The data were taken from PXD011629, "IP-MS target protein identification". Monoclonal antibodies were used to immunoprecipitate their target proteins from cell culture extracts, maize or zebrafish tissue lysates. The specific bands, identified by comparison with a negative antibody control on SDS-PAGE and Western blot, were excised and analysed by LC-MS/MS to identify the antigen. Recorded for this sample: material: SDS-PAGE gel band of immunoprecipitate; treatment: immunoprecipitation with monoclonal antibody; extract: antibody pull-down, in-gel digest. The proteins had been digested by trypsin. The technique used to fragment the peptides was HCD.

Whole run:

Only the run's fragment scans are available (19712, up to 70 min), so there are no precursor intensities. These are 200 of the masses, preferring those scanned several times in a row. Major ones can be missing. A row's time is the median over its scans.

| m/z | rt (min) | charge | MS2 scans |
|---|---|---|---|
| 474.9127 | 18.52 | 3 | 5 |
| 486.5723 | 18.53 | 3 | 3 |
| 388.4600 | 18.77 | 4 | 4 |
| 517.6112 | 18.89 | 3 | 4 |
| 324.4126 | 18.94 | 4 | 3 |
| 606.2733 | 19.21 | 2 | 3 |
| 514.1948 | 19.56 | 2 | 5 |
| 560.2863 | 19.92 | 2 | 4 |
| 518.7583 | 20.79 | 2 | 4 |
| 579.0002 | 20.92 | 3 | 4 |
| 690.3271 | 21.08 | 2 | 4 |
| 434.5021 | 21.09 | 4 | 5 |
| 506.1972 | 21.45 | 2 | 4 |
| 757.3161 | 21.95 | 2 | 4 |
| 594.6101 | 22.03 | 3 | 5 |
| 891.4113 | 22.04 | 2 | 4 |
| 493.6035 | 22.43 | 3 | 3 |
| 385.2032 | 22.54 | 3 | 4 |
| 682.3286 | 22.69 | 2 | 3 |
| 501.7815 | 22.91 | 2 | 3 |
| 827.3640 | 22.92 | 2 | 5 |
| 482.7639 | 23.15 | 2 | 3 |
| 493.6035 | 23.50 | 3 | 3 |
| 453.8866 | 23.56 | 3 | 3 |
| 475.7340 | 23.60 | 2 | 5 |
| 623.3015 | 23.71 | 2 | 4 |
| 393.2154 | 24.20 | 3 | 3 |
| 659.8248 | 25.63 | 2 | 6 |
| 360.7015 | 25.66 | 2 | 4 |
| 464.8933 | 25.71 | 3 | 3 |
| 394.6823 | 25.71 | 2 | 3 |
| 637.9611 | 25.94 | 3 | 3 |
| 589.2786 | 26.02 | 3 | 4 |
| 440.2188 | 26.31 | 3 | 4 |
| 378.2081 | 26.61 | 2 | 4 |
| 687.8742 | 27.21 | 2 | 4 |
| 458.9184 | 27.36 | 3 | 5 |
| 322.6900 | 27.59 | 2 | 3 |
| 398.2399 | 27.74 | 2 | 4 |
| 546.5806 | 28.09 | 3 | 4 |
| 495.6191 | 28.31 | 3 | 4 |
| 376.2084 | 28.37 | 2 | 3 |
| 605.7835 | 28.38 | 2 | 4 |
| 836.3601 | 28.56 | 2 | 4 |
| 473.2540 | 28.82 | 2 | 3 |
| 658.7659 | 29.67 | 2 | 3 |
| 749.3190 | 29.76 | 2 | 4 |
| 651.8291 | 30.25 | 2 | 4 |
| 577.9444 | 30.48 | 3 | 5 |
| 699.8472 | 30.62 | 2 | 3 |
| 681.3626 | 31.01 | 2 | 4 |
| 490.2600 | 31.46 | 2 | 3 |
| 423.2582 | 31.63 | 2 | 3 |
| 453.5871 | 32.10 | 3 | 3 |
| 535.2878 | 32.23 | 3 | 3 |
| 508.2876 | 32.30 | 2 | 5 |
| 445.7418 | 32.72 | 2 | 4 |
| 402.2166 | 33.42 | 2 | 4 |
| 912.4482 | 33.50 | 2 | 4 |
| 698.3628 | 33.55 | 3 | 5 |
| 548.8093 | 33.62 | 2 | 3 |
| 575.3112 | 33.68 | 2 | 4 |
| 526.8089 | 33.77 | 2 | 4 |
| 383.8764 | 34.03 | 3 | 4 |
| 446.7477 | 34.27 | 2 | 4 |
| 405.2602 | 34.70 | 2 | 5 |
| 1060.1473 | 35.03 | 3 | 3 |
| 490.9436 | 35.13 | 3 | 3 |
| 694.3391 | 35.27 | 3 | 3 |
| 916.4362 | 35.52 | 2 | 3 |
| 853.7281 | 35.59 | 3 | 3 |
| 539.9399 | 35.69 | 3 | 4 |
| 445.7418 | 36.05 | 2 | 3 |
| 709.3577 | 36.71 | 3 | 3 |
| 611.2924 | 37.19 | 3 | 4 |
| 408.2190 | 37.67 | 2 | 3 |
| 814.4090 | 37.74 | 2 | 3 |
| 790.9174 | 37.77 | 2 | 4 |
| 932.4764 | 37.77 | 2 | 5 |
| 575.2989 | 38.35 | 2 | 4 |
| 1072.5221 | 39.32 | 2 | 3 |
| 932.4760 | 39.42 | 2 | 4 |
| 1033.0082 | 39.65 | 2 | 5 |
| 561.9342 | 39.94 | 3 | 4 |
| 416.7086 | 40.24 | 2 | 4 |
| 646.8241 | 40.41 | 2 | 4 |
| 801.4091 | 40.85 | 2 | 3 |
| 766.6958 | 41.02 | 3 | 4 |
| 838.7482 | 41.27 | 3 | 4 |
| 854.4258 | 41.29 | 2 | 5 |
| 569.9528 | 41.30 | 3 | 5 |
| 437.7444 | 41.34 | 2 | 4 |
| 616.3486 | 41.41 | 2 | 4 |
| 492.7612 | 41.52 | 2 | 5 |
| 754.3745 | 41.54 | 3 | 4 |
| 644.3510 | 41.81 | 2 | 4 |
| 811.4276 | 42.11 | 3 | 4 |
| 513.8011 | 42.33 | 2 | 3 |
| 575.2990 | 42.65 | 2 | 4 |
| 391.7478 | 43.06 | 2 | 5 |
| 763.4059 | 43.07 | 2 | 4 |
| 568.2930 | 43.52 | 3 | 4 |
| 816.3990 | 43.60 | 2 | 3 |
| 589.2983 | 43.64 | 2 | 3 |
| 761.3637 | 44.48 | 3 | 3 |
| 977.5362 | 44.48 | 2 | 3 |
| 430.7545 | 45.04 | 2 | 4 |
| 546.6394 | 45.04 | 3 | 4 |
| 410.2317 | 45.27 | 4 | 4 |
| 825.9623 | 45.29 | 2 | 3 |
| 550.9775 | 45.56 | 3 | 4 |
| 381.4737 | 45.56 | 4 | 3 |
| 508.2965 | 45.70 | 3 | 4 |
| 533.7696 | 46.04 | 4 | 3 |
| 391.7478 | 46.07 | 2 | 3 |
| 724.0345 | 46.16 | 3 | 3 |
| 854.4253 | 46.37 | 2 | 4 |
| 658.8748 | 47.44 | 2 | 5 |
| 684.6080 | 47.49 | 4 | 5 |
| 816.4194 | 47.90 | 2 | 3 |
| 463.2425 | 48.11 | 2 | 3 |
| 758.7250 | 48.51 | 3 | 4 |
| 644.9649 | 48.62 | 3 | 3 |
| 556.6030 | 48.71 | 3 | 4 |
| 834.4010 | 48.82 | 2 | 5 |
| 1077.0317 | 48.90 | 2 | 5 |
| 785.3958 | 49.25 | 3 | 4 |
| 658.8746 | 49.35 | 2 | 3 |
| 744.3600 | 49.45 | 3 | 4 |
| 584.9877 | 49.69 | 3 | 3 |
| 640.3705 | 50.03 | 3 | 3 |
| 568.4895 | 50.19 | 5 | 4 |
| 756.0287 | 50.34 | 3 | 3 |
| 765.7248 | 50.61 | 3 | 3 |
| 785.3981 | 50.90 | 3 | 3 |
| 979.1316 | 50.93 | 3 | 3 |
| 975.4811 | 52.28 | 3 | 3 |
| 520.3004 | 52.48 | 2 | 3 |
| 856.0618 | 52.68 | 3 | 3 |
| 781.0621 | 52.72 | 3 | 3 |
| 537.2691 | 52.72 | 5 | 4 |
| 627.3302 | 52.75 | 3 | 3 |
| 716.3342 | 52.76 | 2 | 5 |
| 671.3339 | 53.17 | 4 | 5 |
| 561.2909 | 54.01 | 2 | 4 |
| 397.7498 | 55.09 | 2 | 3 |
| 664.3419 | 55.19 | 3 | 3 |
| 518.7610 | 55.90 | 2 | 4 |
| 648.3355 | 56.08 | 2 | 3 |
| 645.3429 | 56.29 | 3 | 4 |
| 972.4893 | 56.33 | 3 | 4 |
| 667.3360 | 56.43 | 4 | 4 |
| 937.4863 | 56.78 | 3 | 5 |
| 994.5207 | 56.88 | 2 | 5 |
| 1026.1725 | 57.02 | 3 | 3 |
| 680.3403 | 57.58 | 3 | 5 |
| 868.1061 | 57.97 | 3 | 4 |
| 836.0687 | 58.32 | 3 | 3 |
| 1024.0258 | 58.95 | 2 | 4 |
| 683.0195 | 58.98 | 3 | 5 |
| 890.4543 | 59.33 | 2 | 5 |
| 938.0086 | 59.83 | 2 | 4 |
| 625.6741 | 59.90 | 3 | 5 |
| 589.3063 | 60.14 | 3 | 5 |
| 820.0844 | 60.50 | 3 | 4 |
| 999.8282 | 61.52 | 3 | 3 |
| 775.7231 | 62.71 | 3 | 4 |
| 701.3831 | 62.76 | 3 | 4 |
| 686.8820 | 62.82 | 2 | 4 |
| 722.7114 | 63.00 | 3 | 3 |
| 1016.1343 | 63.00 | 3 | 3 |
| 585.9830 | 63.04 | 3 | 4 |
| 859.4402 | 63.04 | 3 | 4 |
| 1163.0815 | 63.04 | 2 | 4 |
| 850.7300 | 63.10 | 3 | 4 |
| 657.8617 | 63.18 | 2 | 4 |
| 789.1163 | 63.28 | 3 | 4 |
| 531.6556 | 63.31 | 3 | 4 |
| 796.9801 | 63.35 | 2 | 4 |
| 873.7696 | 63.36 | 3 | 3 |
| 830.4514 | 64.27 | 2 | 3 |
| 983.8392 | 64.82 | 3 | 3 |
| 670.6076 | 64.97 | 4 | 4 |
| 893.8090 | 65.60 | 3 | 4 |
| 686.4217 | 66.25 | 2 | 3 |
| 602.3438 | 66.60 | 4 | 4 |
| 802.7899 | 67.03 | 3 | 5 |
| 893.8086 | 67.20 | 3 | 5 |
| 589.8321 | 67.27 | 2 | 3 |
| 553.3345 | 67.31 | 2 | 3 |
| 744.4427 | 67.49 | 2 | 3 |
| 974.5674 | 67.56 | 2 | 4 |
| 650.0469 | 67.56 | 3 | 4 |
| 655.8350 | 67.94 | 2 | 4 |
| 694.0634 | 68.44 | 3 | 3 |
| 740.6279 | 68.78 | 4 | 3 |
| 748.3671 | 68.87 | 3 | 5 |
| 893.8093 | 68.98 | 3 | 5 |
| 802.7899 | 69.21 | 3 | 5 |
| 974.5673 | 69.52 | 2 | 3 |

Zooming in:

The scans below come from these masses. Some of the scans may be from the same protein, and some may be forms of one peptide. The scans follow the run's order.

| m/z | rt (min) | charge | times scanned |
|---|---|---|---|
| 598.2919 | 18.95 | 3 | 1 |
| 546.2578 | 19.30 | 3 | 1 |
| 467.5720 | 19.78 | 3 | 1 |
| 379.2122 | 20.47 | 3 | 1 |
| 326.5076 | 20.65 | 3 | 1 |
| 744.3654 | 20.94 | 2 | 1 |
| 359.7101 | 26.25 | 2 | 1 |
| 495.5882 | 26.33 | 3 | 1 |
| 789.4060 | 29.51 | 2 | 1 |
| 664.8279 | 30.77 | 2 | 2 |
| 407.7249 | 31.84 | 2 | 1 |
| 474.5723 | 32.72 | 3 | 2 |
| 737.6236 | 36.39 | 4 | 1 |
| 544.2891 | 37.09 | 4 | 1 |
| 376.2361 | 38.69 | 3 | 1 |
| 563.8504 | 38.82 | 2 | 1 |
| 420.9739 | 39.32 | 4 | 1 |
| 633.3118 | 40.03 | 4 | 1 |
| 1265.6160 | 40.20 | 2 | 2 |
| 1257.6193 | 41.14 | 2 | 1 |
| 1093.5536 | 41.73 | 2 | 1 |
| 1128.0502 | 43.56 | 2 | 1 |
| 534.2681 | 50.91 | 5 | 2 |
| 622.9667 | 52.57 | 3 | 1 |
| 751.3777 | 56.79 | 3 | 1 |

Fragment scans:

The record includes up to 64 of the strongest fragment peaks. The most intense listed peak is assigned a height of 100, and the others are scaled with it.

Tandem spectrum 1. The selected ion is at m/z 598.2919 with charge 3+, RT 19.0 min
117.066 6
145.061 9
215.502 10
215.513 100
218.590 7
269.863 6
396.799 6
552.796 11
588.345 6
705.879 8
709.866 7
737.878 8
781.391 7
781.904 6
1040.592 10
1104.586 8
Best match: SGSSGGQQPSGM[Oxidation]KEGVKR (prob. 90%)
From: MICOS complex subunit MIC25 (CHCHD6, Q9BRQ6, Homo sapiens)
Marked peaks: [(552.796, "y10(2+)"), (1040.592, "y10-CH4SO"), (145.061, "b2"), (705.879, "y14-CH4SO(2+)"), (737.878, "y14(2+)"), (1104.586, "y10"), (781.391, "y15(2+)"), (588.345, "y5"), (117.066, "a2")]

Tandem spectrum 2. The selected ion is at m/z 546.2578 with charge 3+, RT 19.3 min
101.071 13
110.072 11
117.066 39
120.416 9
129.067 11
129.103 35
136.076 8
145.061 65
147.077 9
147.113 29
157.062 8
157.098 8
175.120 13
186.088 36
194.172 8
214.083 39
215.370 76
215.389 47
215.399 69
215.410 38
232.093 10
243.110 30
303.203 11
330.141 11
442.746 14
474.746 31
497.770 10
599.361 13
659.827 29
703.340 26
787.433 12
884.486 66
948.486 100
Relative to scan 1, the neutral mass is about 156.10 Da lighter. The peaks in common include scan 1's b2. Shifted by that mass, divided by the ion's charge: scan 1's y10 to 948.486 (y9 here), y10(2+) to 474.746 (y9(2+) here), y14(2+) to 659.827 (y13(2+) here), y15(2+) to 703.340 (y14(2+) here).
Best match: SGSSGGQQPSGM[Oxidation]KEGVK (prob. 90%)
From: MICOS complex subunit MIC25 (CHCHD6, Q9BRQ6, Homo sapiens)
Marked peaks: [(948.486, "y9"), (884.486, "y9-CH4SO"), (145.061, "b2"), (117.066, "a2"), (214.083, "b3-H2O"), (186.088, "internal-GQ"), (129.103, "y1-H2O"), (474.746, "y9(2+)"), (243.110, "internal-GGQ"), (147.113, "y1"), (659.827, "y13(2+)"), (703.340, "y14(2+)"), (442.746, "y9-CH4SO(2+)"), (101.071, "Imm-Q"), (787.433, "y8-CH4SO"), (330.141, "internal-SGGQ"), (303.203, "y3"), (232.093, "b3"), (157.098, "internal-GV")]

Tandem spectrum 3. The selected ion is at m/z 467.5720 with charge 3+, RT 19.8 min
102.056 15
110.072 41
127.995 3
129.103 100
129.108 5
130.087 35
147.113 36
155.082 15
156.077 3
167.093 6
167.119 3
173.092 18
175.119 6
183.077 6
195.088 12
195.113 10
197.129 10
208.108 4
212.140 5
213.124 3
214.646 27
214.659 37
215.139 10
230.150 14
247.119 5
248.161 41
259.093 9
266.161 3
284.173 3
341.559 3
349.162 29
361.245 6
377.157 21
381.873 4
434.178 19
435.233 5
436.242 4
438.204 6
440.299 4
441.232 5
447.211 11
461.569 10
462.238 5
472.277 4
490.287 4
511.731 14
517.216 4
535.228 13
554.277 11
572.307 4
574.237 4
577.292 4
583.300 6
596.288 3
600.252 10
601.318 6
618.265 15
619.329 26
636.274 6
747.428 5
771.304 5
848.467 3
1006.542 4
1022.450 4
Best match: EAGHGTTKEEITK (prob. 99%)
From: Plasma membrane calcium-transporting ATPase 4 (ATP2B4, P23634, Homo sapiens)
Marked peaks: [(129.103, "y1-H2O"), (110.072, "Imm-H"), (248.161, "y2"), (147.113, "y1"), (130.087, "y1-NH3"), (619.329, "y5"), (377.157, "b4-H2O"), (434.178, "b5-H2O"), (173.092, "a2"), (102.056, "a1"), (511.731, "b10-H2O(2+)"), (230.150, "y2-H2O"), (535.228, "b6-H2O"), (195.088, "internal-GH"), (447.211, "b9-H2O(2+)"), (215.139, "internal-IT"), (461.569, "precursor-H2O(3+)"), (197.129, "internal-IT-H2O"), (259.093, "internal-EE"), (183.077, "b2-H2O"), (601.318, "y5-H2O"), (167.093, "internal-GH-CO"), (636.274, "b7-H2O"), (361.245, "y3"), (747.428, "y6"), (572.307, "y10(2+)"), (472.277, "y4-H2O"), (1022.450, "b10-H2O"), (490.287, "y4"), (1006.542, "y9"), (381.873, "y10(3+)"), (848.467, "y7")]

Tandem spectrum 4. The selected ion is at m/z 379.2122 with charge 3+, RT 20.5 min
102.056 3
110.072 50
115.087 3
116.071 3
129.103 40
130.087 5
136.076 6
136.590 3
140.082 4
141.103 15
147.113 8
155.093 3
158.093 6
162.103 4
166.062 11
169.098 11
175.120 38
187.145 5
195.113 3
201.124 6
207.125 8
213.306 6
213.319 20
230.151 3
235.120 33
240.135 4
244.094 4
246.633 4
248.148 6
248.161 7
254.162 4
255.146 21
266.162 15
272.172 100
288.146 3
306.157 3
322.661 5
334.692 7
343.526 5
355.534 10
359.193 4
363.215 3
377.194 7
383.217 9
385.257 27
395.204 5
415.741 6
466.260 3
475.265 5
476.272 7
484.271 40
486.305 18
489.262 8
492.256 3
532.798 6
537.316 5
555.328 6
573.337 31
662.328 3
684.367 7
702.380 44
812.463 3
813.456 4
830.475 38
Best match: APHKESTLPR (prob. 99%)
From: MICOS complex subunit MIC25 (CHCHD6, Q9BRQ6, Homo sapiens)
Marked peaks: [(272.172, "y2"), (110.072, "Imm-H"), (702.380, "y6"), (484.271, "y8(2+)"), (830.475, "y7"), (175.120, "y1"), (235.120, "internal-PH"), (573.337, "y5"), (385.257, "y3"), (255.146, "y2-NH3"), (486.305, "y4"), (266.162, "internal-HK"), (141.103, "a2"), (169.098, "b2"), (355.534, "y9(3+)"), (207.125, "internal-PH-CO"), (684.367, "y6-H2O"), (377.194, "internal-HKE-H2O"), (415.741, "y7(2+)"), (158.093, "y1-NH3"), (532.798, "y9(2+)"), (555.328, "y5-H2O"), (475.265, "y8-H2O(2+)"), (395.204, "internal-HKE"), (254.162, "y2-H2O"), (813.456, "y7-NH3"), (363.215, "internal-PHK"), (306.157, "b3"), (492.256, "internal-PHKE"), (136.590, "y2(2+)"), (102.056, "Imm-E"), (812.463, "y7-H2O"), (288.146, "b3-H2O")]

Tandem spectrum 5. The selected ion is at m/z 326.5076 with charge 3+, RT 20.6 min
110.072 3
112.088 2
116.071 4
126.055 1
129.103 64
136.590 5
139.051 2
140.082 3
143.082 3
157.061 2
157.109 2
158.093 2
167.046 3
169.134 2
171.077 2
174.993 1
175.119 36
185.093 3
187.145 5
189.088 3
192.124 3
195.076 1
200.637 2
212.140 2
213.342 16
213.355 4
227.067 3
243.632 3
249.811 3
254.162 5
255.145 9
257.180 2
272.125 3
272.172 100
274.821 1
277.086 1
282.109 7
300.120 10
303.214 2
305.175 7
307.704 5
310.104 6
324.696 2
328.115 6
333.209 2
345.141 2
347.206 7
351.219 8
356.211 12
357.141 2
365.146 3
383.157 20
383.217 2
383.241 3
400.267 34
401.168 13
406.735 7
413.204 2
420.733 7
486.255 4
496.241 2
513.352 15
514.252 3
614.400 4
Best match: M[Oxidation]ESTIKPR (prob. 99%)
From: MICOS complex subunit MIC25 (CHCHD6, Q9BRQ6, Homo sapiens)
Marked peaks: [(272.172, "y2"), (175.119, "y1"), (400.267, "y3"), (513.352, "y4"), (401.168, "b4-CH4SO"), (300.120, "b3-CH4SO"), (255.145, "y2-NH3"), (351.219, "y6(2+)"), (305.175, "precursor-CH4SO(3+)"), (406.735, "y7-H2O(2+)"), (136.590, "y2(2+)"), (307.704, "y5(2+)"), (254.162, "y2-H2O"), (614.400, "y5"), (514.252, "b5-CH4SO"), (383.241, "y3-NH3"), (192.124, "y3-NH3(2+)"), (189.088, "internal-ST"), (158.093, "y1-NH3"), (157.109, "y1-H2O"), (112.088, "Imm-R-NH3"), (200.637, "y3(2+)"), (171.077, "internal-ST-H2O"), (257.180, "y4(2+)"), (277.086, "b2")]

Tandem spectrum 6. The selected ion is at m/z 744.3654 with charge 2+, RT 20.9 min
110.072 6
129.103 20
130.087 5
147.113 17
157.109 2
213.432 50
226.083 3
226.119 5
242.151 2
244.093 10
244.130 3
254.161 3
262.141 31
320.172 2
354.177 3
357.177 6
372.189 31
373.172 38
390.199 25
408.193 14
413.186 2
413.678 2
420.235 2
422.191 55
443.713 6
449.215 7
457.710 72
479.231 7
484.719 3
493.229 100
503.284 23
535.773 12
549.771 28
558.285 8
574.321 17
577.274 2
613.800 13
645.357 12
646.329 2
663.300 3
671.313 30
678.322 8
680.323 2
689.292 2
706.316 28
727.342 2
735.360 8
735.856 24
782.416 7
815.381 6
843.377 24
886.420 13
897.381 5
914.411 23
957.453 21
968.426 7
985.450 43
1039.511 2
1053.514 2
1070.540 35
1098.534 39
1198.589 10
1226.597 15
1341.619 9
Best match: RYEQEHAAIQDK (prob. 99%)
From: MICOS complex subunit MIC25 (CHCHD6, Q9BRQ6, Homo sapiens)
Marked peaks: [(493.229, "b8(2+)"), (457.710, "b7(2+)"), (422.191, "b6(2+)"), (985.450, "b8"), (1098.534, "b9"), (373.172, "y3-NH3"), (1070.540, "a9"), (372.189, "y3-H2O"), (262.141, "y2"), (671.313, "b11(2+)"), (549.771, "b9(2+)"), (706.316, "b5"), (390.199, "y3"), (843.377, "b6"), (735.856, "precursor-NH3(2+)"), (503.284, "y4"), (914.411, "b7"), (957.453, "a8"), (129.103, "y1-H2O"), (574.321, "y5"), (147.113, "y1"), (1226.597, "b10"), (886.420, "a7"), (613.800, "b10(2+)"), (645.357, "y6"), (244.093, "internal-QD"), (1341.619, "b11"), (735.360, "precursor-H2O(2+)"), (678.322, "a5"), (449.215, "b3"), (968.426, "b8-NH3"), (782.416, "y7"), (110.072, "Imm-H"), (357.177, "internal-IQD"), (815.381, "a6"), (130.087, "y1-NH3"), (897.381, "b7-NH3"), (244.130, "y2-H2O"), (484.719, "b8-NH3(2+)"), (242.151, "internal-IQ"), (577.274, "b4"), (413.678, "b6-NH3(2+)"), (689.292, "b5-NH3"), (320.172, "b2"), (413.186, "b6-H2O(2+)"), (1039.511, "y9")]

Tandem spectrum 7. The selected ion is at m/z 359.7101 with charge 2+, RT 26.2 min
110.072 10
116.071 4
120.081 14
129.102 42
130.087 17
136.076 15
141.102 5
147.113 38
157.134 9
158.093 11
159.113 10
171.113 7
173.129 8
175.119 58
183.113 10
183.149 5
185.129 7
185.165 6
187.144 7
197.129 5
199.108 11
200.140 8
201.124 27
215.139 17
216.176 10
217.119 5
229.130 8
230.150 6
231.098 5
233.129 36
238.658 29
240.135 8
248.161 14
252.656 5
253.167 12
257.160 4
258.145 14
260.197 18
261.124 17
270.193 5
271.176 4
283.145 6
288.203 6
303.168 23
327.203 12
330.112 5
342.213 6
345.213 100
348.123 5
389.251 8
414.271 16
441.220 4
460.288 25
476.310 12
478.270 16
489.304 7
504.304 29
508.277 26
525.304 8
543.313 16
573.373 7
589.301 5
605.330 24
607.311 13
Best match: unassigned

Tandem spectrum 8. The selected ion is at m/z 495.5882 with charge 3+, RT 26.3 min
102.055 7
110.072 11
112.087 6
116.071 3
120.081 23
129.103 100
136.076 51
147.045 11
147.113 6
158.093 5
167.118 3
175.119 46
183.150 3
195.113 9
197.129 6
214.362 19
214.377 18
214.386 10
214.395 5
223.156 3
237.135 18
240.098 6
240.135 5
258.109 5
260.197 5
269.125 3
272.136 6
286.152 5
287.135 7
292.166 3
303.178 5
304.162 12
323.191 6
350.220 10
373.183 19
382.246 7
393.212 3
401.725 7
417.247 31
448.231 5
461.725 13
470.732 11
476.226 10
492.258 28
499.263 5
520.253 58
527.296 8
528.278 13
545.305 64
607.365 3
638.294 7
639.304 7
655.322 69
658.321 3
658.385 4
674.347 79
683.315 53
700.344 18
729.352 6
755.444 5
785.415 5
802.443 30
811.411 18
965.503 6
Best match: RDTFYKEQLER (prob. 99%)
From: MICOS complex subunit MIC25 (CHCHD6, Q9BRQ6, Homo sapiens)
Marked peaks: [(674.347, "y5"), (655.322, "a5"), (545.305, "y4"), (520.253, "b4"), (683.315, "b5"), (136.076, "Imm-Y"), (175.119, "y1"), (417.247, "y3"), (802.443, "y6"), (492.258, "a4"), (120.081, "Imm-F"), (373.183, "b3"), (811.411, "b6"), (461.725, "b7-H2O(2+)"), (528.278, "y4-NH3"), (304.162, "y2"), (470.732, "b7(2+)"), (527.296, "y4-H2O"), (102.055, "Imm-E"), (401.725, "y6(2+)"), (287.135, "y2-NH3"), (965.503, "y7"), (272.136, "b2"), (240.098, "internal-EQ-H2O"), (112.087, "Imm-R-NH3"), (286.152, "y2-H2O"), (258.109, "internal-EQ"), (158.093, "y1-NH3"), (785.415, "y6-NH3"), (393.212, "y6-NH3(2+)"), (292.166, "internal-YK")]

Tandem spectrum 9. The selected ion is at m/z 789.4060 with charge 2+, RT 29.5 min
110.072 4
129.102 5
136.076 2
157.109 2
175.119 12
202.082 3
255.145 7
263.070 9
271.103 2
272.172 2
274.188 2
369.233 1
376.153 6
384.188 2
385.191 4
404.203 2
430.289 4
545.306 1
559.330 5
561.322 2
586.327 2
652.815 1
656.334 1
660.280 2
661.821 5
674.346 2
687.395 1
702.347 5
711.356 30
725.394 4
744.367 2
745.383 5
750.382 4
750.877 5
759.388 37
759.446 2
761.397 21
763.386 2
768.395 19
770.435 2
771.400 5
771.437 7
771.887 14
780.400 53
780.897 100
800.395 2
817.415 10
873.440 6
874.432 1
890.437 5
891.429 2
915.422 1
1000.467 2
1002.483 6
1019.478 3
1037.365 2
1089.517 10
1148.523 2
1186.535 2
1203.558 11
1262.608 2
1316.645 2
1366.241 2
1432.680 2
Best match: RVSFGVDEEERVR (prob. 99%)
From: MICOS complex subunit MIC25 (CHCHD6, Q9BRQ6, Homo sapiens)
Marked peaks: [(780.897, "precursor-NH3(2+)"), (780.400, "precursor-H2O(2+)"), (711.356, "y12(2+)"), (761.397, "b7"), (175.119, "y1"), (817.415, "y6"), (702.347, "b12(2+)"), (890.437, "b8"), (661.821, "y11(2+)"), (559.330, "y4"), (430.289, "y3"), (1019.478, "b9"), (1148.523, "b10"), (157.109, "y1-H2O"), (744.367, "b7-NH3"), (800.395, "y6-NH3"), (274.188, "y2"), (652.815, "b11(2+)"), (915.422, "y7-NH3")]
Apparently also in the isolation window: M[Oxidation]DLNSEQAEQLER, charge 2, m/z 789.86; its peaks: b2 263.070, b3 376.153, y4 545.306, y5 674.346, y6 745.383, y7 873.440, y8 1002.483, y9 1089.517, y10 1203.558, y11 1316.645

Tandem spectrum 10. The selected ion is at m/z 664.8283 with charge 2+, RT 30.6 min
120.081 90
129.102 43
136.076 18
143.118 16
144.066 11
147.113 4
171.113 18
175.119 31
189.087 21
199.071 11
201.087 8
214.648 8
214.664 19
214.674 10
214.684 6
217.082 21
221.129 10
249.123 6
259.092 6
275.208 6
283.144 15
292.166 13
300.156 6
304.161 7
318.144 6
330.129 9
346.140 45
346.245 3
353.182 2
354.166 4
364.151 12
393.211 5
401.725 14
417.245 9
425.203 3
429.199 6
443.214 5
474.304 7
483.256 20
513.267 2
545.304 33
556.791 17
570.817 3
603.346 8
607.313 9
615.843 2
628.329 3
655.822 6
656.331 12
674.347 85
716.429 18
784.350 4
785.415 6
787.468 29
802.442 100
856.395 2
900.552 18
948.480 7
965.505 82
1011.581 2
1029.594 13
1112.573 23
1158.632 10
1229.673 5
Compared with scan 8, this peptide measures about 156.10 Da lighter. Shared peaks include that scan's y1, y2, y3, y4, y5, y6, y6(2+) and y7. Shifted by that mass: that scan's b3 to 217.082 (b2 here), b4 to 364.151 (b3 here).
Best match: DTFYKEQLER (prob. 99%)
From: MICOS complex subunit MIC25 (CHCHD6, Q9BRQ6, Homo sapiens)
Marked peaks: [(802.442, "y6"), (120.081, "Imm-F"), (674.347, "y5"), (965.505, "y7"), (346.140, "b3-H2O"), (545.304, "y4"), (175.119, "y1"), (1112.573, "y8"), (217.082, "b2"), (189.087, "a2"), (483.256, "y7(2+)"), (136.076, "Imm-Y"), (556.791, "y8(2+)"), (401.725, "y6(2+)"), (292.166, "internal-YK"), (364.151, "b3"), (656.331, "y5-H2O"), (199.071, "b2-H2O"), (221.129, "internal-TF-CO"), (417.245, "y3"), (607.313, "y9(2+)"), (304.161, "y2"), (948.480, "y7-NH3"), (785.415, "y6-NH3"), (655.822, "precursor-H2O(2+)"), (249.123, "internal-TF"), (393.211, "y6-NH3(2+)"), (784.350, "b6")]
Apparently also in the isolation window: VAEELALEQAKK, charge 2, m/z 664.87; its peaks: y1 147.113, b2 171.113, y2 275.208, b3 300.156, y3 346.245, b4 429.199, y4 474.304, y5 603.346, y6 716.429, y7 787.468, y8 900.552, y9 1029.594, y10 1158.632, y11 1229.673

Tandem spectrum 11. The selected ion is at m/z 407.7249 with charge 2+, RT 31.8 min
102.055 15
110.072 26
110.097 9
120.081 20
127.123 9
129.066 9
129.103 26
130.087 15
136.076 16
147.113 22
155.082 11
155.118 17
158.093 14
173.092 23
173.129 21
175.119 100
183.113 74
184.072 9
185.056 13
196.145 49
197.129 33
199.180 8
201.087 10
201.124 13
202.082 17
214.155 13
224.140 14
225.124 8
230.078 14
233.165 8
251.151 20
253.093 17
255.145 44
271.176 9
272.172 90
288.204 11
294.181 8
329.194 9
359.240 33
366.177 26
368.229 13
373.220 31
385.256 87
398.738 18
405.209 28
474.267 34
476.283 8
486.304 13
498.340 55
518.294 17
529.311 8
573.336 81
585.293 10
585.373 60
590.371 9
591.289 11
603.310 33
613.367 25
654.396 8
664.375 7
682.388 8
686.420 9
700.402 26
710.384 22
Best match: NSDLIPR (prob. 50%); alternatively NSDLLPR (prob. 50%)
From: mitogen-activated protein kinase kinase kinase (B7ZXD7, Zea mays)
Marked peaks, taking the likeliest candidate: [(175.119, "y1"), (272.172, "y2"), (385.256, "y3"), (498.340, "y4"), (255.145, "y2-NH3"), (700.402, "y6"), (613.367, "y5"), (202.082, "b2"), (158.093, "y1-NH3"), (185.056, "b2-NH3"), (368.229, "y3-NH3"), (184.072, "b2-H2O"), (682.388, "y6-H2O")]
Apparently also in the isolation window: IHDPQLLTER, charge 3, m/z 407.89; its peaks: b2 251.151, b3 366.177, y3 405.209, y4 518.294, b5 591.289

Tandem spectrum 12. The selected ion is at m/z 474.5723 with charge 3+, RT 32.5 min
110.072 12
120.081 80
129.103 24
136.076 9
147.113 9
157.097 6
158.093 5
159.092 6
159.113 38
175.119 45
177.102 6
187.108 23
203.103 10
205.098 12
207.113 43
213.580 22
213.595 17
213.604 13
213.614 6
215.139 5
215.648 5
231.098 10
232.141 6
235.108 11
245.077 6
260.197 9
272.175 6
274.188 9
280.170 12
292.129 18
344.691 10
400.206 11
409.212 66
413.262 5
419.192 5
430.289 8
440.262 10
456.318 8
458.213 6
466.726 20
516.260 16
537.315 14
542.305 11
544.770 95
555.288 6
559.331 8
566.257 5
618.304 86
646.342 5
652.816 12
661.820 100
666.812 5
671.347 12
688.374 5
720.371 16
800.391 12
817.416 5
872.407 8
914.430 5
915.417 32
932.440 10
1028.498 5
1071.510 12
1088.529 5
Relative to scan 9, this peptide measures about 156.10 Da lighter. Recurring here: that scan's y1, y2, y3, y4, y6 and y11(2+).
Best match: VSFGVDEEERVR (prob. 99%)
From: MICOS complex subunit MIC25 (CHCHD6, Q9BRQ6, Homo sapiens)
Marked peaks: [(661.820, "y11(2+)"), (544.770, "y9(2+)"), (618.304, "y10(2+)"), (120.081, "Imm-F"), (409.212, "y6(2+)"), (175.119, "y1"), (207.113, "internal-SF-CO"), (159.113, "a2"), (915.417, "y7-NH3"), (129.103, "internal-GV-CO"), (187.108, "b2"), (466.726, "y7(2+)"), (292.129, "internal-SFG"), (516.260, "y8(2+)"), (1071.510, "y9-NH3"), (280.170, "y4(2+)"), (205.098, "internal-FG"), (800.391, "y6-NH3"), (652.816, "y11-H2O(2+)"), (671.347, "y5-NH3"), (235.108, "internal-SF"), (542.305, "y4-NH3"), (400.206, "y6-H2O(2+)"), (344.691, "y5(2+)"), (932.440, "y7"), (274.188, "y2"), (430.289, "y3"), (559.331, "y4"), (245.077, "internal-DE"), (458.213, "y7-NH3(2+)"), (177.102, "internal-FG-CO"), (157.097, "internal-GV"), (688.374, "y5"), (817.416, "y6"), (215.648, "y3(2+)"), (413.262, "y3-NH3"), (914.430, "y7-H2O"), (158.093, "y1-NH3"), (566.257, "b10-NH3(2+)"), (419.192, "internal-FGVD"), (1088.529, "y9")]

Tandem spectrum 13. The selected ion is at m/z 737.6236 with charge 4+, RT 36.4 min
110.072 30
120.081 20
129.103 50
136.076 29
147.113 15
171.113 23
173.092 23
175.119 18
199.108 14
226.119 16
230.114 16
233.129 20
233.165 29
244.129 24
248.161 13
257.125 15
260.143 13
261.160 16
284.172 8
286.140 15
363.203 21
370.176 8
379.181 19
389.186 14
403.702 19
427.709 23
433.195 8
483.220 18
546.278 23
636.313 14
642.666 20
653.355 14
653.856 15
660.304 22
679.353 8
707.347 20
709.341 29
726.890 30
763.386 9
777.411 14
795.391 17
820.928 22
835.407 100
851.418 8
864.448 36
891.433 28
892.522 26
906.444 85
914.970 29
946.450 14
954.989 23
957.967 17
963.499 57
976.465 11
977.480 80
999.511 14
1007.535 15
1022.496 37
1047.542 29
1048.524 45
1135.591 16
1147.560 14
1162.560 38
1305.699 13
Best match: MKEPSSPPPAPTSSTFGLQDGNLRAPHK (prob. 99%)
From: MICOS complex subunit MIC25 (CHCHD6, Q9BRQ6, Homo sapiens)
Marked peaks: [(963.499, "y18(2+)"), (129.103, "y1-H2O"), (1022.496, "b10"), (864.448, "y16(2+)"), (726.890, "y13(2+)"), (110.072, "Imm-H"), (1047.542, "y20(2+)"), (914.970, "y17(2+)"), (892.522, "y8"), (171.113, "internal-GL"), (427.709, "b8(2+)"), (954.989, "y18-NH3(2+)"), (820.928, "y15(2+)"), (660.304, "b6"), (363.203, "internal-PPPA"), (642.666, "y18(3+)"), (120.081, "Imm-F"), (379.181, "b7(2+)"), (1135.591, "y10"), (1007.535, "y9"), (286.140, "internal-PTS"), (147.113, "y1"), (653.856, "y12(2+) isotope"), (777.411, "y14(2+)"), (199.108, "internal-PT"), (653.355, "y12(2+)"), (389.186, "b3"), (260.143, "b2"), (1305.699, "y12"), (370.176, "b7-H2O(2+)"), (284.172, "y2")]

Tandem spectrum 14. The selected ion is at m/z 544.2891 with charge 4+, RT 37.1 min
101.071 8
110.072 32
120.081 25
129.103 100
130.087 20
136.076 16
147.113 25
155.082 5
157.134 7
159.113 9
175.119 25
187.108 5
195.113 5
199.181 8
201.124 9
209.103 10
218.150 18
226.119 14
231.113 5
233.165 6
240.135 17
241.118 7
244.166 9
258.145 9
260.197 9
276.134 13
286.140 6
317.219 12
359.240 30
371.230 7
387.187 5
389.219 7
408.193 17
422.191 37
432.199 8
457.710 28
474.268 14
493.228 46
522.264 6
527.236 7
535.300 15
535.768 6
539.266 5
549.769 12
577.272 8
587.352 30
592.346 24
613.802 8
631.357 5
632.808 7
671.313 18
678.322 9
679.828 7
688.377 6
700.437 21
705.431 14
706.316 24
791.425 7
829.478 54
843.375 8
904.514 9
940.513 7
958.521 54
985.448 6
Relative to scan 6, the neutral mass is about 686.41 Da heavier. The peaks in common include scan 6's b6(2+), b7(2+), b8, b8(2+), b9(2+), b10(2+), b11(2+) and y1.
Best match: RYEQEHAAIQDKLFQVAK (prob. 99%)
From: MICOS complex subunit MIC25 (CHCHD6, Q9BRQ6, Homo sapiens)
Marked peaks: [(129.103, "y1-H2O"), (493.228, "b8(2+)"), (422.191, "b6(2+)"), (110.072, "Imm-H"), (457.710, "b7(2+)"), (147.113, "y1"), (120.081, "Imm-F"), (706.316, "b5"), (592.346, "y5"), (130.087, "y1-NH3"), (671.313, "b11(2+)"), (218.150, "y2"), (136.076, "Imm-Y"), (705.431, "y6"), (317.219, "y3"), (549.769, "b9(2+)"), (678.322, "a5"), (201.124, "y2-NH3"), (159.113, "y3(2+)"), (577.272, "b4"), (101.071, "Imm-Q"), (613.802, "b10(2+)"), (843.375, "b6"), (389.219, "internal-LFQ"), (985.448, "b8")]

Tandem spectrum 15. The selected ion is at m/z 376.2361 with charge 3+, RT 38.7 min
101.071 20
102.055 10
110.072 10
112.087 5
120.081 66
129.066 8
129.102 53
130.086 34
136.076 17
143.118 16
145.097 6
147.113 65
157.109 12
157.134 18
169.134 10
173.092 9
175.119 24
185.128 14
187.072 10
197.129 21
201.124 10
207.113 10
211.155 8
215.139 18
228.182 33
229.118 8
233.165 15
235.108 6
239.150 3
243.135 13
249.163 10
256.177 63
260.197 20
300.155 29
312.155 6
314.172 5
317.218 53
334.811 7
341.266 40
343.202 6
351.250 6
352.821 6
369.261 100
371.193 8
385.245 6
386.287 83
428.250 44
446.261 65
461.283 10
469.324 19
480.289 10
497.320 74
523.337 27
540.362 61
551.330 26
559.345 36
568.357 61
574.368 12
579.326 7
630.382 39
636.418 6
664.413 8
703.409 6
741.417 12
Best match: RVLQALEGLK (prob. 99%)
From: Small ribosomal subunit protein eS19 (RPS19, P39019, Homo sapiens)
Marked peaks: [(369.261, "b3"), (497.320, "b4"), (120.081, "b2-NH3(2+)"), (147.113, "y1"), (446.261, "y4"), (256.177, "b2"), (568.357, "b5"), (540.362, "a5"), (129.102, "y1-H2O"), (317.218, "y3"), (428.250, "y4-H2O"), (341.266, "a3"), (630.382, "y6"), (559.345, "y5"), (130.086, "y1-NH3"), (228.182, "a2"), (300.155, "internal-LEG"), (551.330, "b5-NH3"), (260.197, "y2"), (101.071, "Imm-Q"), (469.324, "a4"), (215.139, "internal-LE-CO"), (157.134, "internal-AL-CO"), (185.128, "internal-AL"), (243.135, "internal-LE"), (741.417, "y7-NH3"), (187.072, "internal-EG"), (102.055, "Imm-E"), (249.163, "b4(2+)"), (480.289, "b4-NH3"), (371.193, "internal-ALEG"), (664.413, "b6-NH3"), (351.250, "b3-H2O"), (314.172, "internal-ALE"), (112.087, "Imm-R-NH3"), (239.150, "b2-NH3")]

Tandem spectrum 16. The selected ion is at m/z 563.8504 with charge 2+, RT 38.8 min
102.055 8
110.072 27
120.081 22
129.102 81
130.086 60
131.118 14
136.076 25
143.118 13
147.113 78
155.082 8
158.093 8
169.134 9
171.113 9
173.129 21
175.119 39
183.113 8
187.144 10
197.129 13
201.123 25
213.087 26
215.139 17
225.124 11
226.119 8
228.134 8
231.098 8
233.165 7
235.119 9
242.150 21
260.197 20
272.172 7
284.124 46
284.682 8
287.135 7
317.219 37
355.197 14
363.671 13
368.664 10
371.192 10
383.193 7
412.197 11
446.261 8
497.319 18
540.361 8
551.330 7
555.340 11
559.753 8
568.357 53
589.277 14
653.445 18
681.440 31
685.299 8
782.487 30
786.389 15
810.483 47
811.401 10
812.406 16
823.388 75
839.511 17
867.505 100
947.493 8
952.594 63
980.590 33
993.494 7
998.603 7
The same neutral mass as scan 15, at another charge and at about the same time. Shared peaks include scan 15's b4, b5, y1, y2, y3 and y4.
Best match: RVLQALEGLK (prob. 99%)
From: Small ribosomal subunit protein eS19 (RPS19, P39019, Homo sapiens)
Marked peaks: [(867.505, "b8"), (129.102, "y1-H2O"), (147.113, "y1"), (952.594, "a9"), (130.086, "y1-NH3"), (568.357, "b5"), (810.483, "b7"), (317.219, "y3"), (980.590, "b9"), (681.440, "b6"), (782.487, "a7"), (242.150, "internal-LQ"), (260.197, "y2"), (653.445, "a6"), (497.319, "b4"), (839.511, "a8"), (143.118, "internal-GL-CO"), (555.340, "precursor-NH3(2+)"), (371.192, "internal-ALEG"), (171.113, "internal-GL"), (102.055, "Imm-E"), (446.261, "y4"), (284.682, "b5(2+)"), (540.361, "a5"), (551.330, "b5-NH3")]

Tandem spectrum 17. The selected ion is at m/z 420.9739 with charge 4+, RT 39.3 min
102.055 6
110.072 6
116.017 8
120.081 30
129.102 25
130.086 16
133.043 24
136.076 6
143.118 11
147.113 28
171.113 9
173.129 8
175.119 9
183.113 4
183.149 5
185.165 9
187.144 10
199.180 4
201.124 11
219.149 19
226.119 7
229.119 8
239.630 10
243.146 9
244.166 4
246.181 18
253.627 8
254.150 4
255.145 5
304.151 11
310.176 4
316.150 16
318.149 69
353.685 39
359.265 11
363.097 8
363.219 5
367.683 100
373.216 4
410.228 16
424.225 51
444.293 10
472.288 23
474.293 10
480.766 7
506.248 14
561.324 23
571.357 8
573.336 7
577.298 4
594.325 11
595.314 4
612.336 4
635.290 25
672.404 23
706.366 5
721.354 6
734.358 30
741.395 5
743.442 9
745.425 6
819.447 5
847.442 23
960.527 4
Best match: DRPHEVLLC[Carbamidomethyl]SDLVK (prob. 99%)
From: MICOS complex subunit MIC25 (CHCHD6, Q9BRQ6, Homo sapiens)
Marked peaks: [(367.683, "b6(2+)"), (318.149, "b5(2+)"), (424.225, "b7(2+)"), (734.358, "b6"), (147.113, "y1"), (635.290, "b5"), (129.102, "y1-H2O"), (133.043, "Imm-C(cam)"), (561.324, "y5"), (847.442, "b7"), (246.181, "y2"), (130.086, "y1-NH3"), (316.150, "internal-SDL"), (506.248, "b4"), (359.265, "y3"), (201.124, "internal-EV-CO"), (474.293, "y4"), (363.097, "internal-C[Carbamidomethyl]SD"), (253.627, "b4(2+)"), (229.119, "internal-EV"), (480.766, "b8(2+)"), (721.354, "y6"), (110.072, "Imm-H"), (102.055, "Imm-E"), (819.447, "a7"), (706.366, "a6"), (960.527, "b8")]

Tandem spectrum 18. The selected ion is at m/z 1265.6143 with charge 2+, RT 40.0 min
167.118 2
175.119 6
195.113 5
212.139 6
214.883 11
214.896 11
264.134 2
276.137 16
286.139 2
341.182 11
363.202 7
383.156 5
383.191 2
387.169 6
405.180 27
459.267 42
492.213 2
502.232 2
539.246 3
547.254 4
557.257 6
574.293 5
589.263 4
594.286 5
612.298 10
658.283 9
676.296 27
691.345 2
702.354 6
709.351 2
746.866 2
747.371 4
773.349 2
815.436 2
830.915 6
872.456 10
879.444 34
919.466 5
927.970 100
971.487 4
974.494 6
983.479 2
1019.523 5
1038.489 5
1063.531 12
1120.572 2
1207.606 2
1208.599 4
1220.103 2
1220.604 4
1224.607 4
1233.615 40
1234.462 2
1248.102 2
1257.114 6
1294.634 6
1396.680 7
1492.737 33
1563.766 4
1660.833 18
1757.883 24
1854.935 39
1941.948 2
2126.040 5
Best match: M[Oxidation]KEPSSPPPAPTSSTFGLQDGNLR (prob. 99%)
From: MICOS complex subunit MIC25 (CHCHD6, Q9BRQ6, Homo sapiens)
Marked peaks: [(927.970, "y18(2+)"), (459.267, "y4"), (1233.615, "precursor-CH4SO(2+)"), (1854.935, "y18"), (879.444, "y17(2+)"), (1492.737, "y14"), (676.296, "b6"), (405.180, "b3"), (1757.883, "y17"), (1660.833, "y16"), (276.137, "b2"), (1063.531, "y21(2+)"), (341.182, "b3-CH4SO"), (872.456, "y8"), (612.298, "b6-CH4SO"), (658.283, "b6-H2O"), (363.202, "internal-PPPA"), (1257.114, "precursor-NH3(2+)"), (387.169, "b3-H2O"), (175.119, "y1"), (212.139, "b2-CH4SO"), (974.494, "b10-CH4SO"), (1294.634, "y12"), (830.915, "y16(2+)"), (702.354, "y6"), (1038.489, "b10"), (2126.040, "y21"), (919.466, "y18-NH3(2+)"), (1019.523, "y9"), (195.113, "internal-PP"), (574.293, "y5"), (589.263, "b5"), (1563.766, "y15"), (971.487, "y19(2+)"), (709.351, "b7-CH4SO"), (502.232, "b4"), (1207.606, "y11"), (1120.572, "y10"), (1941.948, "y19"), (815.436, "y7"), (286.139, "internal-PTS"), (773.349, "b7"), (746.866, "y14(2+)"), (167.118, "internal-PP-CO")]

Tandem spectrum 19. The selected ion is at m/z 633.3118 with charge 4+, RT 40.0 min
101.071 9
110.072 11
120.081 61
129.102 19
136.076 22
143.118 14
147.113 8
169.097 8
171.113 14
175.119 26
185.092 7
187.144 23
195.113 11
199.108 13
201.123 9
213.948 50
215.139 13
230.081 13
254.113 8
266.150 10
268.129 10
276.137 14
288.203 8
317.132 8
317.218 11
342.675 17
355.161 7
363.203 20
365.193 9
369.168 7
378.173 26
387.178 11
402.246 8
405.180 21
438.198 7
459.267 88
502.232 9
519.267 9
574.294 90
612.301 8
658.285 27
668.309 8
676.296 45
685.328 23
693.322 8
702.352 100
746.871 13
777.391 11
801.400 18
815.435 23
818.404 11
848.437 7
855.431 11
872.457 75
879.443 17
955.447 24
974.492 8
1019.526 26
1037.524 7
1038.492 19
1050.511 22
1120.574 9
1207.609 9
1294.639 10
The same neutral mass as scan 18, in a different charge state and at about the same time. Shared peaks include that scan's y7, y8, y9, y10, y11, y12, y14(2+) and y17(2+).
Best match: M[Oxidation]KEPSSPPPAPTSSTFGLQDGNLR (prob. 99%)
From: MICOS complex subunit MIC25 (CHCHD6, Q9BRQ6, Homo sapiens)
Marked peaks: [(702.352, "y6"), (574.294, "y5"), (459.267, "y4"), (872.457, "y8"), (120.081, "Imm-F"), (676.296, "b6"), (658.285, "b6-H2O"), (378.173, "b7-H2O(2+)"), (175.119, "y1"), (1019.526, "y9"), (815.435, "y7"), (685.328, "y6-NH3"), (405.180, "b3"), (363.203, "internal-PPPA"), (1038.492, "b10"), (879.443, "y17(2+)"), (342.675, "y6-H2O(2+)"), (143.118, "internal-GL-CO"), (276.137, "b2"), (171.113, "internal-GL"), (199.108, "internal-PT"), (746.871, "y14(2+)"), (387.178, "b7(2+)"), (855.431, "y8-NH3"), (195.113, "internal-PP"), (1294.639, "y12"), (266.150, "internal-PPA"), (502.232, "b4"), (101.071, "Imm-Q"), (1207.609, "y11"), (1120.574, "y10"), (169.097, "internal-PA"), (974.492, "b10-CH4SO"), (288.203, "y2"), (402.246, "y3"), (612.301, "b6-CH4SO"), (185.092, "internal-PS")]

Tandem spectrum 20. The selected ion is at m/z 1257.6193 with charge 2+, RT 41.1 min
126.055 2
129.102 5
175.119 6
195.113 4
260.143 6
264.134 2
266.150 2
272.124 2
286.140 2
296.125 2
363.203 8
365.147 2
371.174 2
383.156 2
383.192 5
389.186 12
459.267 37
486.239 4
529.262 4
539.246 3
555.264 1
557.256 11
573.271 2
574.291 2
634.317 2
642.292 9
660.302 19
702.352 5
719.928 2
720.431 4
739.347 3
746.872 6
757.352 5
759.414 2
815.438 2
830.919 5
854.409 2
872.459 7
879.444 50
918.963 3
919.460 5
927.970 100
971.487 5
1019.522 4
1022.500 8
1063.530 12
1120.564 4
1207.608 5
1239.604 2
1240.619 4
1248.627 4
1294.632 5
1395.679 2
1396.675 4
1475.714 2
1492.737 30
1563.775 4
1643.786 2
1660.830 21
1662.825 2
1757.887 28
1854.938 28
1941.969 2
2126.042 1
Against scan 18, the neutral mass is about 15.99 Da lighter. Recurring here: scan 18's y17, y17(2+), y18, y18(2+), y19, y19(2+), y21 and y21(2+). Moved by the same mass: that scan's b2 to 260.143, b3 to 389.186, b4 to 486.239, b5 to 573.271, b6 to 660.302.
Best match: MKEPSSPPPAPTSSTFGLQDGNLR (prob. 99%)
From: MICOS complex subunit MIC25 (CHCHD6, Q9BRQ6, Homo sapiens)
Marked peaks: [(927.970, "y18(2+)"), (879.444, "y17(2+)"), (459.267, "y4"), (1492.737, "y14"), (1757.887, "y17"), (1854.938, "y18"), (1660.830, "y16"), (660.302, "b6"), (389.186, "b3"), (1063.530, "y21(2+)"), (642.292, "b6-H2O"), (363.203, "internal-PPPA"), (1022.500, "b10"), (872.459, "y8"), (746.872, "y14(2+)"), (260.143, "b2"), (175.119, "y1"), (830.919, "y16(2+)"), (1207.608, "y11"), (702.352, "y6"), (757.352, "b7"), (919.460, "y18-NH3(2+)"), (1294.632, "y12"), (971.487, "y19(2+)"), (195.113, "internal-PP"), (1563.775, "y15"), (486.239, "b4"), (1019.522, "y9"), (1120.564, "y10"), (739.347, "b7-H2O"), (918.963, "y18-H2O(2+)"), (573.271, "b5"), (371.174, "b3-H2O"), (266.150, "internal-PPA"), (574.291, "y5"), (815.438, "y7"), (272.124, "internal-PSS"), (286.140, "internal-PTS"), (1475.714, "y14-NH3"), (1941.969, "y19"), (854.409, "b8"), (1395.679, "y13"), (555.264, "b5-H2O"), (2126.042, "y21")]

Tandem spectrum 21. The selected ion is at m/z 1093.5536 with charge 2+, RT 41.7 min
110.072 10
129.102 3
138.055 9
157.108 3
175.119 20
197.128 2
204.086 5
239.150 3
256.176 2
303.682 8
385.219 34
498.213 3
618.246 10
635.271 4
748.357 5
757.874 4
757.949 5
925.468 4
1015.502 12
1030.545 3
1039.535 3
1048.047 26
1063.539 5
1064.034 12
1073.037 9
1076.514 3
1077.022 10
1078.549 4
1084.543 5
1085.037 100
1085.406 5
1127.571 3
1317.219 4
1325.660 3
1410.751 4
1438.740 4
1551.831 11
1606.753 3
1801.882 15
Best match: RVEPVC[Carbamidomethyl]SGLQAQILHC[Carbamidomethyl]YR (prob. 90%)
From: MICOS complex subunit MIC25 (CHCHD6, Q9BRQ6, Homo sapiens)
Marked peaks: [(1085.037, "precursor-NH3(2+)"), (385.219, "b3"), (175.119, "y1"), (1801.882, "y15"), (1015.502, "y17(2+)"), (1551.831, "b14"), (110.072, "Imm-H"), (618.246, "y4-NH3"), (748.357, "y5"), (1084.543, "precursor-H2O(2+)"), (635.271, "y4"), (1438.740, "b13"), (1410.751, "a13"), (1325.660, "b12"), (239.150, "b2-NH3"), (157.108, "y1-H2O"), (498.213, "y3"), (197.128, "internal-PV"), (256.176, "b2")]

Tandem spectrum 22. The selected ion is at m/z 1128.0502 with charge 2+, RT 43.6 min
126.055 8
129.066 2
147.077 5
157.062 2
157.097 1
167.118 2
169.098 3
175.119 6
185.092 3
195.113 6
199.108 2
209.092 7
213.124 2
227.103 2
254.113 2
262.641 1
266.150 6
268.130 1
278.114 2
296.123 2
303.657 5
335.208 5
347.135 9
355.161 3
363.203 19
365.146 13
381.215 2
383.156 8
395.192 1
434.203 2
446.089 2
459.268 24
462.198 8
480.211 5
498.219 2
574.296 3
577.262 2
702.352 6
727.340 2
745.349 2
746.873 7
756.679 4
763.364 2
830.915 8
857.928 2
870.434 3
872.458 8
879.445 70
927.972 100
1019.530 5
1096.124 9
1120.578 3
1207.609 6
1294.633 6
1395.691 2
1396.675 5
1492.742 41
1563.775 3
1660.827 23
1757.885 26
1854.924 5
Compared with scan 20, the neutral mass is about 259.14 Da lighter. The peaks in common include scan 20's y14(2+), y15, y16, y16(2+), y17, y17(2+), y18 and y18(2+). Moved by the same mass: scan 20's b4 to 227.103 (b2 here), b7 to 498.219 (b5 here), b10 to 763.364 (b8 here).
Best match: EPSSPPPAPTSSTFGLQDGNLR (prob. 99%)
From: MICOS complex subunit MIC25 (CHCHD6, Q9BRQ6, Homo sapiens)
Marked peaks: [(927.972, "y18(2+)"), (879.445, "y17(2+)"), (1492.742, "y14"), (1757.885, "y17"), (459.268, "y4"), (1660.827, "y16"), (363.203, "internal-PPPA"), (872.458, "y8"), (383.156, "b4-H2O"), (830.915, "y16(2+)"), (209.092, "b2-H2O"), (746.873, "y14(2+)"), (702.352, "y6"), (175.119, "y1"), (1207.609, "y11"), (195.113, "internal-PP"), (1294.633, "y12"), (266.150, "internal-PPA"), (1019.530, "y9"), (1854.924, "y18"), (480.211, "b5-H2O"), (870.434, "y17-H2O(2+)"), (169.098, "internal-PA"), (574.296, "y5"), (185.092, "internal-PS"), (1563.775, "y15"), (1120.578, "y10"), (498.219, "b5"), (745.349, "b8-H2O"), (296.123, "b3-H2O"), (227.103, "b2"), (167.118, "internal-PP-CO"), (577.262, "b6-H2O"), (1395.691, "y13"), (199.108, "a2"), (763.364, "b8"), (157.097, "internal-PS-CO")]

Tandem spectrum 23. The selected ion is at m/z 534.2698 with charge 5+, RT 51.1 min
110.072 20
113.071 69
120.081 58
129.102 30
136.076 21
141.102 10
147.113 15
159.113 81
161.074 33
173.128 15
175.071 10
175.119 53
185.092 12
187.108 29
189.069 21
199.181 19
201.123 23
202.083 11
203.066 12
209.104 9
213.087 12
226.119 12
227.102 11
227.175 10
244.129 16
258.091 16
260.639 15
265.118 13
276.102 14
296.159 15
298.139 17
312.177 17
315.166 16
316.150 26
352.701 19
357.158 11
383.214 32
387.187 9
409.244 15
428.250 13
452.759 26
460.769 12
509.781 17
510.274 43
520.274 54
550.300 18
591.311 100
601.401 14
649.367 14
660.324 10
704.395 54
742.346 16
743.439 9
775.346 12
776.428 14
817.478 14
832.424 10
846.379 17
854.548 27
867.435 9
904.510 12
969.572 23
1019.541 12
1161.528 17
Best match: no peptide assigned

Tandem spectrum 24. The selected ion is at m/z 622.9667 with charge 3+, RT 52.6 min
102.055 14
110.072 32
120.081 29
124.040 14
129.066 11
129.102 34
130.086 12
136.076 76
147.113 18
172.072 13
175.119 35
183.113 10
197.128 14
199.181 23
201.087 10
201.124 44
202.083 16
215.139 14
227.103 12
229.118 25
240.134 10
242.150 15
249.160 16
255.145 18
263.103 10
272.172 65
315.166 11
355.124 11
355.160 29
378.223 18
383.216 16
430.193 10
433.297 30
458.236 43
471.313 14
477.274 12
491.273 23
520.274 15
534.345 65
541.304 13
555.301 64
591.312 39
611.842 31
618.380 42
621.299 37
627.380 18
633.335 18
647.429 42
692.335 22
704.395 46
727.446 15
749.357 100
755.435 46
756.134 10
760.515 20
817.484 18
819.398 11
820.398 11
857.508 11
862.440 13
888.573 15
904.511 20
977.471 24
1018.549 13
Best match: GNEAELYIDIGAYGEPR (prob. 99%)
From: Delta(24)-sterol reductase (DHCR24, Q15392, Homo sapiens)
Marked peaks: [(749.357, "y7"), (136.076, "Imm-Y"), (272.172, "y2"), (458.236, "y4"), (621.299, "y5"), (175.119, "y1"), (977.471, "y9"), (692.335, "y6"), (255.145, "y2-NH3"), (242.150, "internal-IGA"), (102.055, "Imm-E"), (172.072, "b2"), (862.440, "y8"), (355.124, "b4-NH3")]

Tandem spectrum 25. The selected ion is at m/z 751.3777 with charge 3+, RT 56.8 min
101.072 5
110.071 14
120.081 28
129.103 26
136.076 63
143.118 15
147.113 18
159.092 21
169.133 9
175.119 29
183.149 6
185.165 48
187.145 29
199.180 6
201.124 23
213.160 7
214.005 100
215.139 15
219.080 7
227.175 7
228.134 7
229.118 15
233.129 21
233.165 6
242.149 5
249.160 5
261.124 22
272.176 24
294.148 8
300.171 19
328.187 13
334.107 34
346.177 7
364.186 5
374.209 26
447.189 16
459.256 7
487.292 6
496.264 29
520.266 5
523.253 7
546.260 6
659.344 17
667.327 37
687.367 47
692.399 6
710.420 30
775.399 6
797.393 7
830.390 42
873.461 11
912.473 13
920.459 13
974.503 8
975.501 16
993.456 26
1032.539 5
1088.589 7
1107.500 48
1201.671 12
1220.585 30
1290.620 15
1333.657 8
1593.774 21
Best match: VLDAM[Oxidation]LPYLINYYGNPHSR (prob. 99%)
From: Cysteine desulfurase (NFS1, Q9Y697, Homo sapiens)
Marked peaks: [(136.076, "Imm-Y"), (1107.500, "y9"), (185.165, "a2"), (830.390, "y7"), (667.327, "y6"), (334.107, "internal-DAM[Oxidation]"), (1220.585, "y10"), (496.264, "y4"), (175.119, "y1"), (374.209, "internal-LPY"), (993.456, "y8"), (1593.774, "y13"), (659.344, "b6"), (447.189, "internal-LDAM[Oxidation]"), (110.071, "Imm-H"), (328.187, "b3"), (1333.657, "y11"), (797.393, "y13(2+)"), (213.160, "b2"), (546.260, "b5"), (487.292, "internal-LPYL"), (692.399, "b7-CH4SO"), (1032.539, "b9")]

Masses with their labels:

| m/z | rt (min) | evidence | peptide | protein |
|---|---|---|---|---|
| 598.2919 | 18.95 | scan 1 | SGSSGGQQPSGM[Oxidation]KEGVKR | CHCHD6 |
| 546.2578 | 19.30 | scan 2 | SGSSGGQQPSGM[Oxidation]KEGVK | CHCHD6 |
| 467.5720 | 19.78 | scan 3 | EAGHGTTKEEITK | ATP2B4 |
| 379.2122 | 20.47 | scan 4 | APHKESTLPR | CHCHD6 |
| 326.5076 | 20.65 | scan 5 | M[Oxidation]ESTIKPR | CHCHD6 |
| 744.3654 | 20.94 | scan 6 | RYEQEHAAIQDK | CHCHD6 |
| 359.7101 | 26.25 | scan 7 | unassigned | - |
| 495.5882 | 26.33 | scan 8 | RDTFYKEQLER | CHCHD6 |
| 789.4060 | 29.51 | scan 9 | RVSFGVDEEERVR | CHCHD6 |
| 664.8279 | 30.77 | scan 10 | DTFYKEQLER | CHCHD6 |
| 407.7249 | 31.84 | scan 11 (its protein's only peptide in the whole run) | NSDLIPR (I or L uncertain) | mitogen-activated protein kinase kinase kinase (B7ZXD7) (rests on one peptide) |
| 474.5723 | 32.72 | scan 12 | VSFGVDEEERVR | CHCHD6 |
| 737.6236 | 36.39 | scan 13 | MKEPSSPPPAPTSSTFGLQDGNLRAPHK | CHCHD6 |
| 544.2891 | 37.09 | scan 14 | RYEQEHAAIQDKLFQVAK | CHCHD6 |
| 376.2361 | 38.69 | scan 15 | RVLQALEGLK | RPS19 |
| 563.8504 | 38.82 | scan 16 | RVLQALEGLK | RPS19 |
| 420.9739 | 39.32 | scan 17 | DRPHEVLLC[Carbamidomethyl]SDLVK | CHCHD6 |
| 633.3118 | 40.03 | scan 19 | M[Oxidation]KEPSSPPPAPTSSTFGLQDGNLR | CHCHD6 |
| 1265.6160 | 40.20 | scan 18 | M[Oxidation]KEPSSPPPAPTSSTFGLQDGNLR | CHCHD6 |
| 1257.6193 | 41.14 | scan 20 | MKEPSSPPPAPTSSTFGLQDGNLR | CHCHD6 |
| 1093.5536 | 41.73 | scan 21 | RVEPVC[Carbamidomethyl]SGLQAQILHC[Carbamidomethyl]YR | CHCHD6 |
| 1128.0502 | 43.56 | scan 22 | EPSSPPPAPTSSTFGLQDGNLR | CHCHD6 |
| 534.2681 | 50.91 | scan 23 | unassigned | - |
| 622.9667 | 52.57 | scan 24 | GNEAELYIDIGAYGEPR | DHCR24 |
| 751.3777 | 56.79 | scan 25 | VLDAM[Oxidation]LPYLINYYGNPHSR | NFS1 |

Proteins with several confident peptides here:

- Scans 1, 2, 4, 5, 6, 8, 9, 10, 12, 13, 14, 17, 18, 19, 20, 21 and 22: 15 peptides of MICOS complex subunit MIC25 (CHCHD6, Q9BRQ6, Homo sapiens). These scans cover residues 11-23, 38-106, 151-161 and 184-223 of its 235 residues.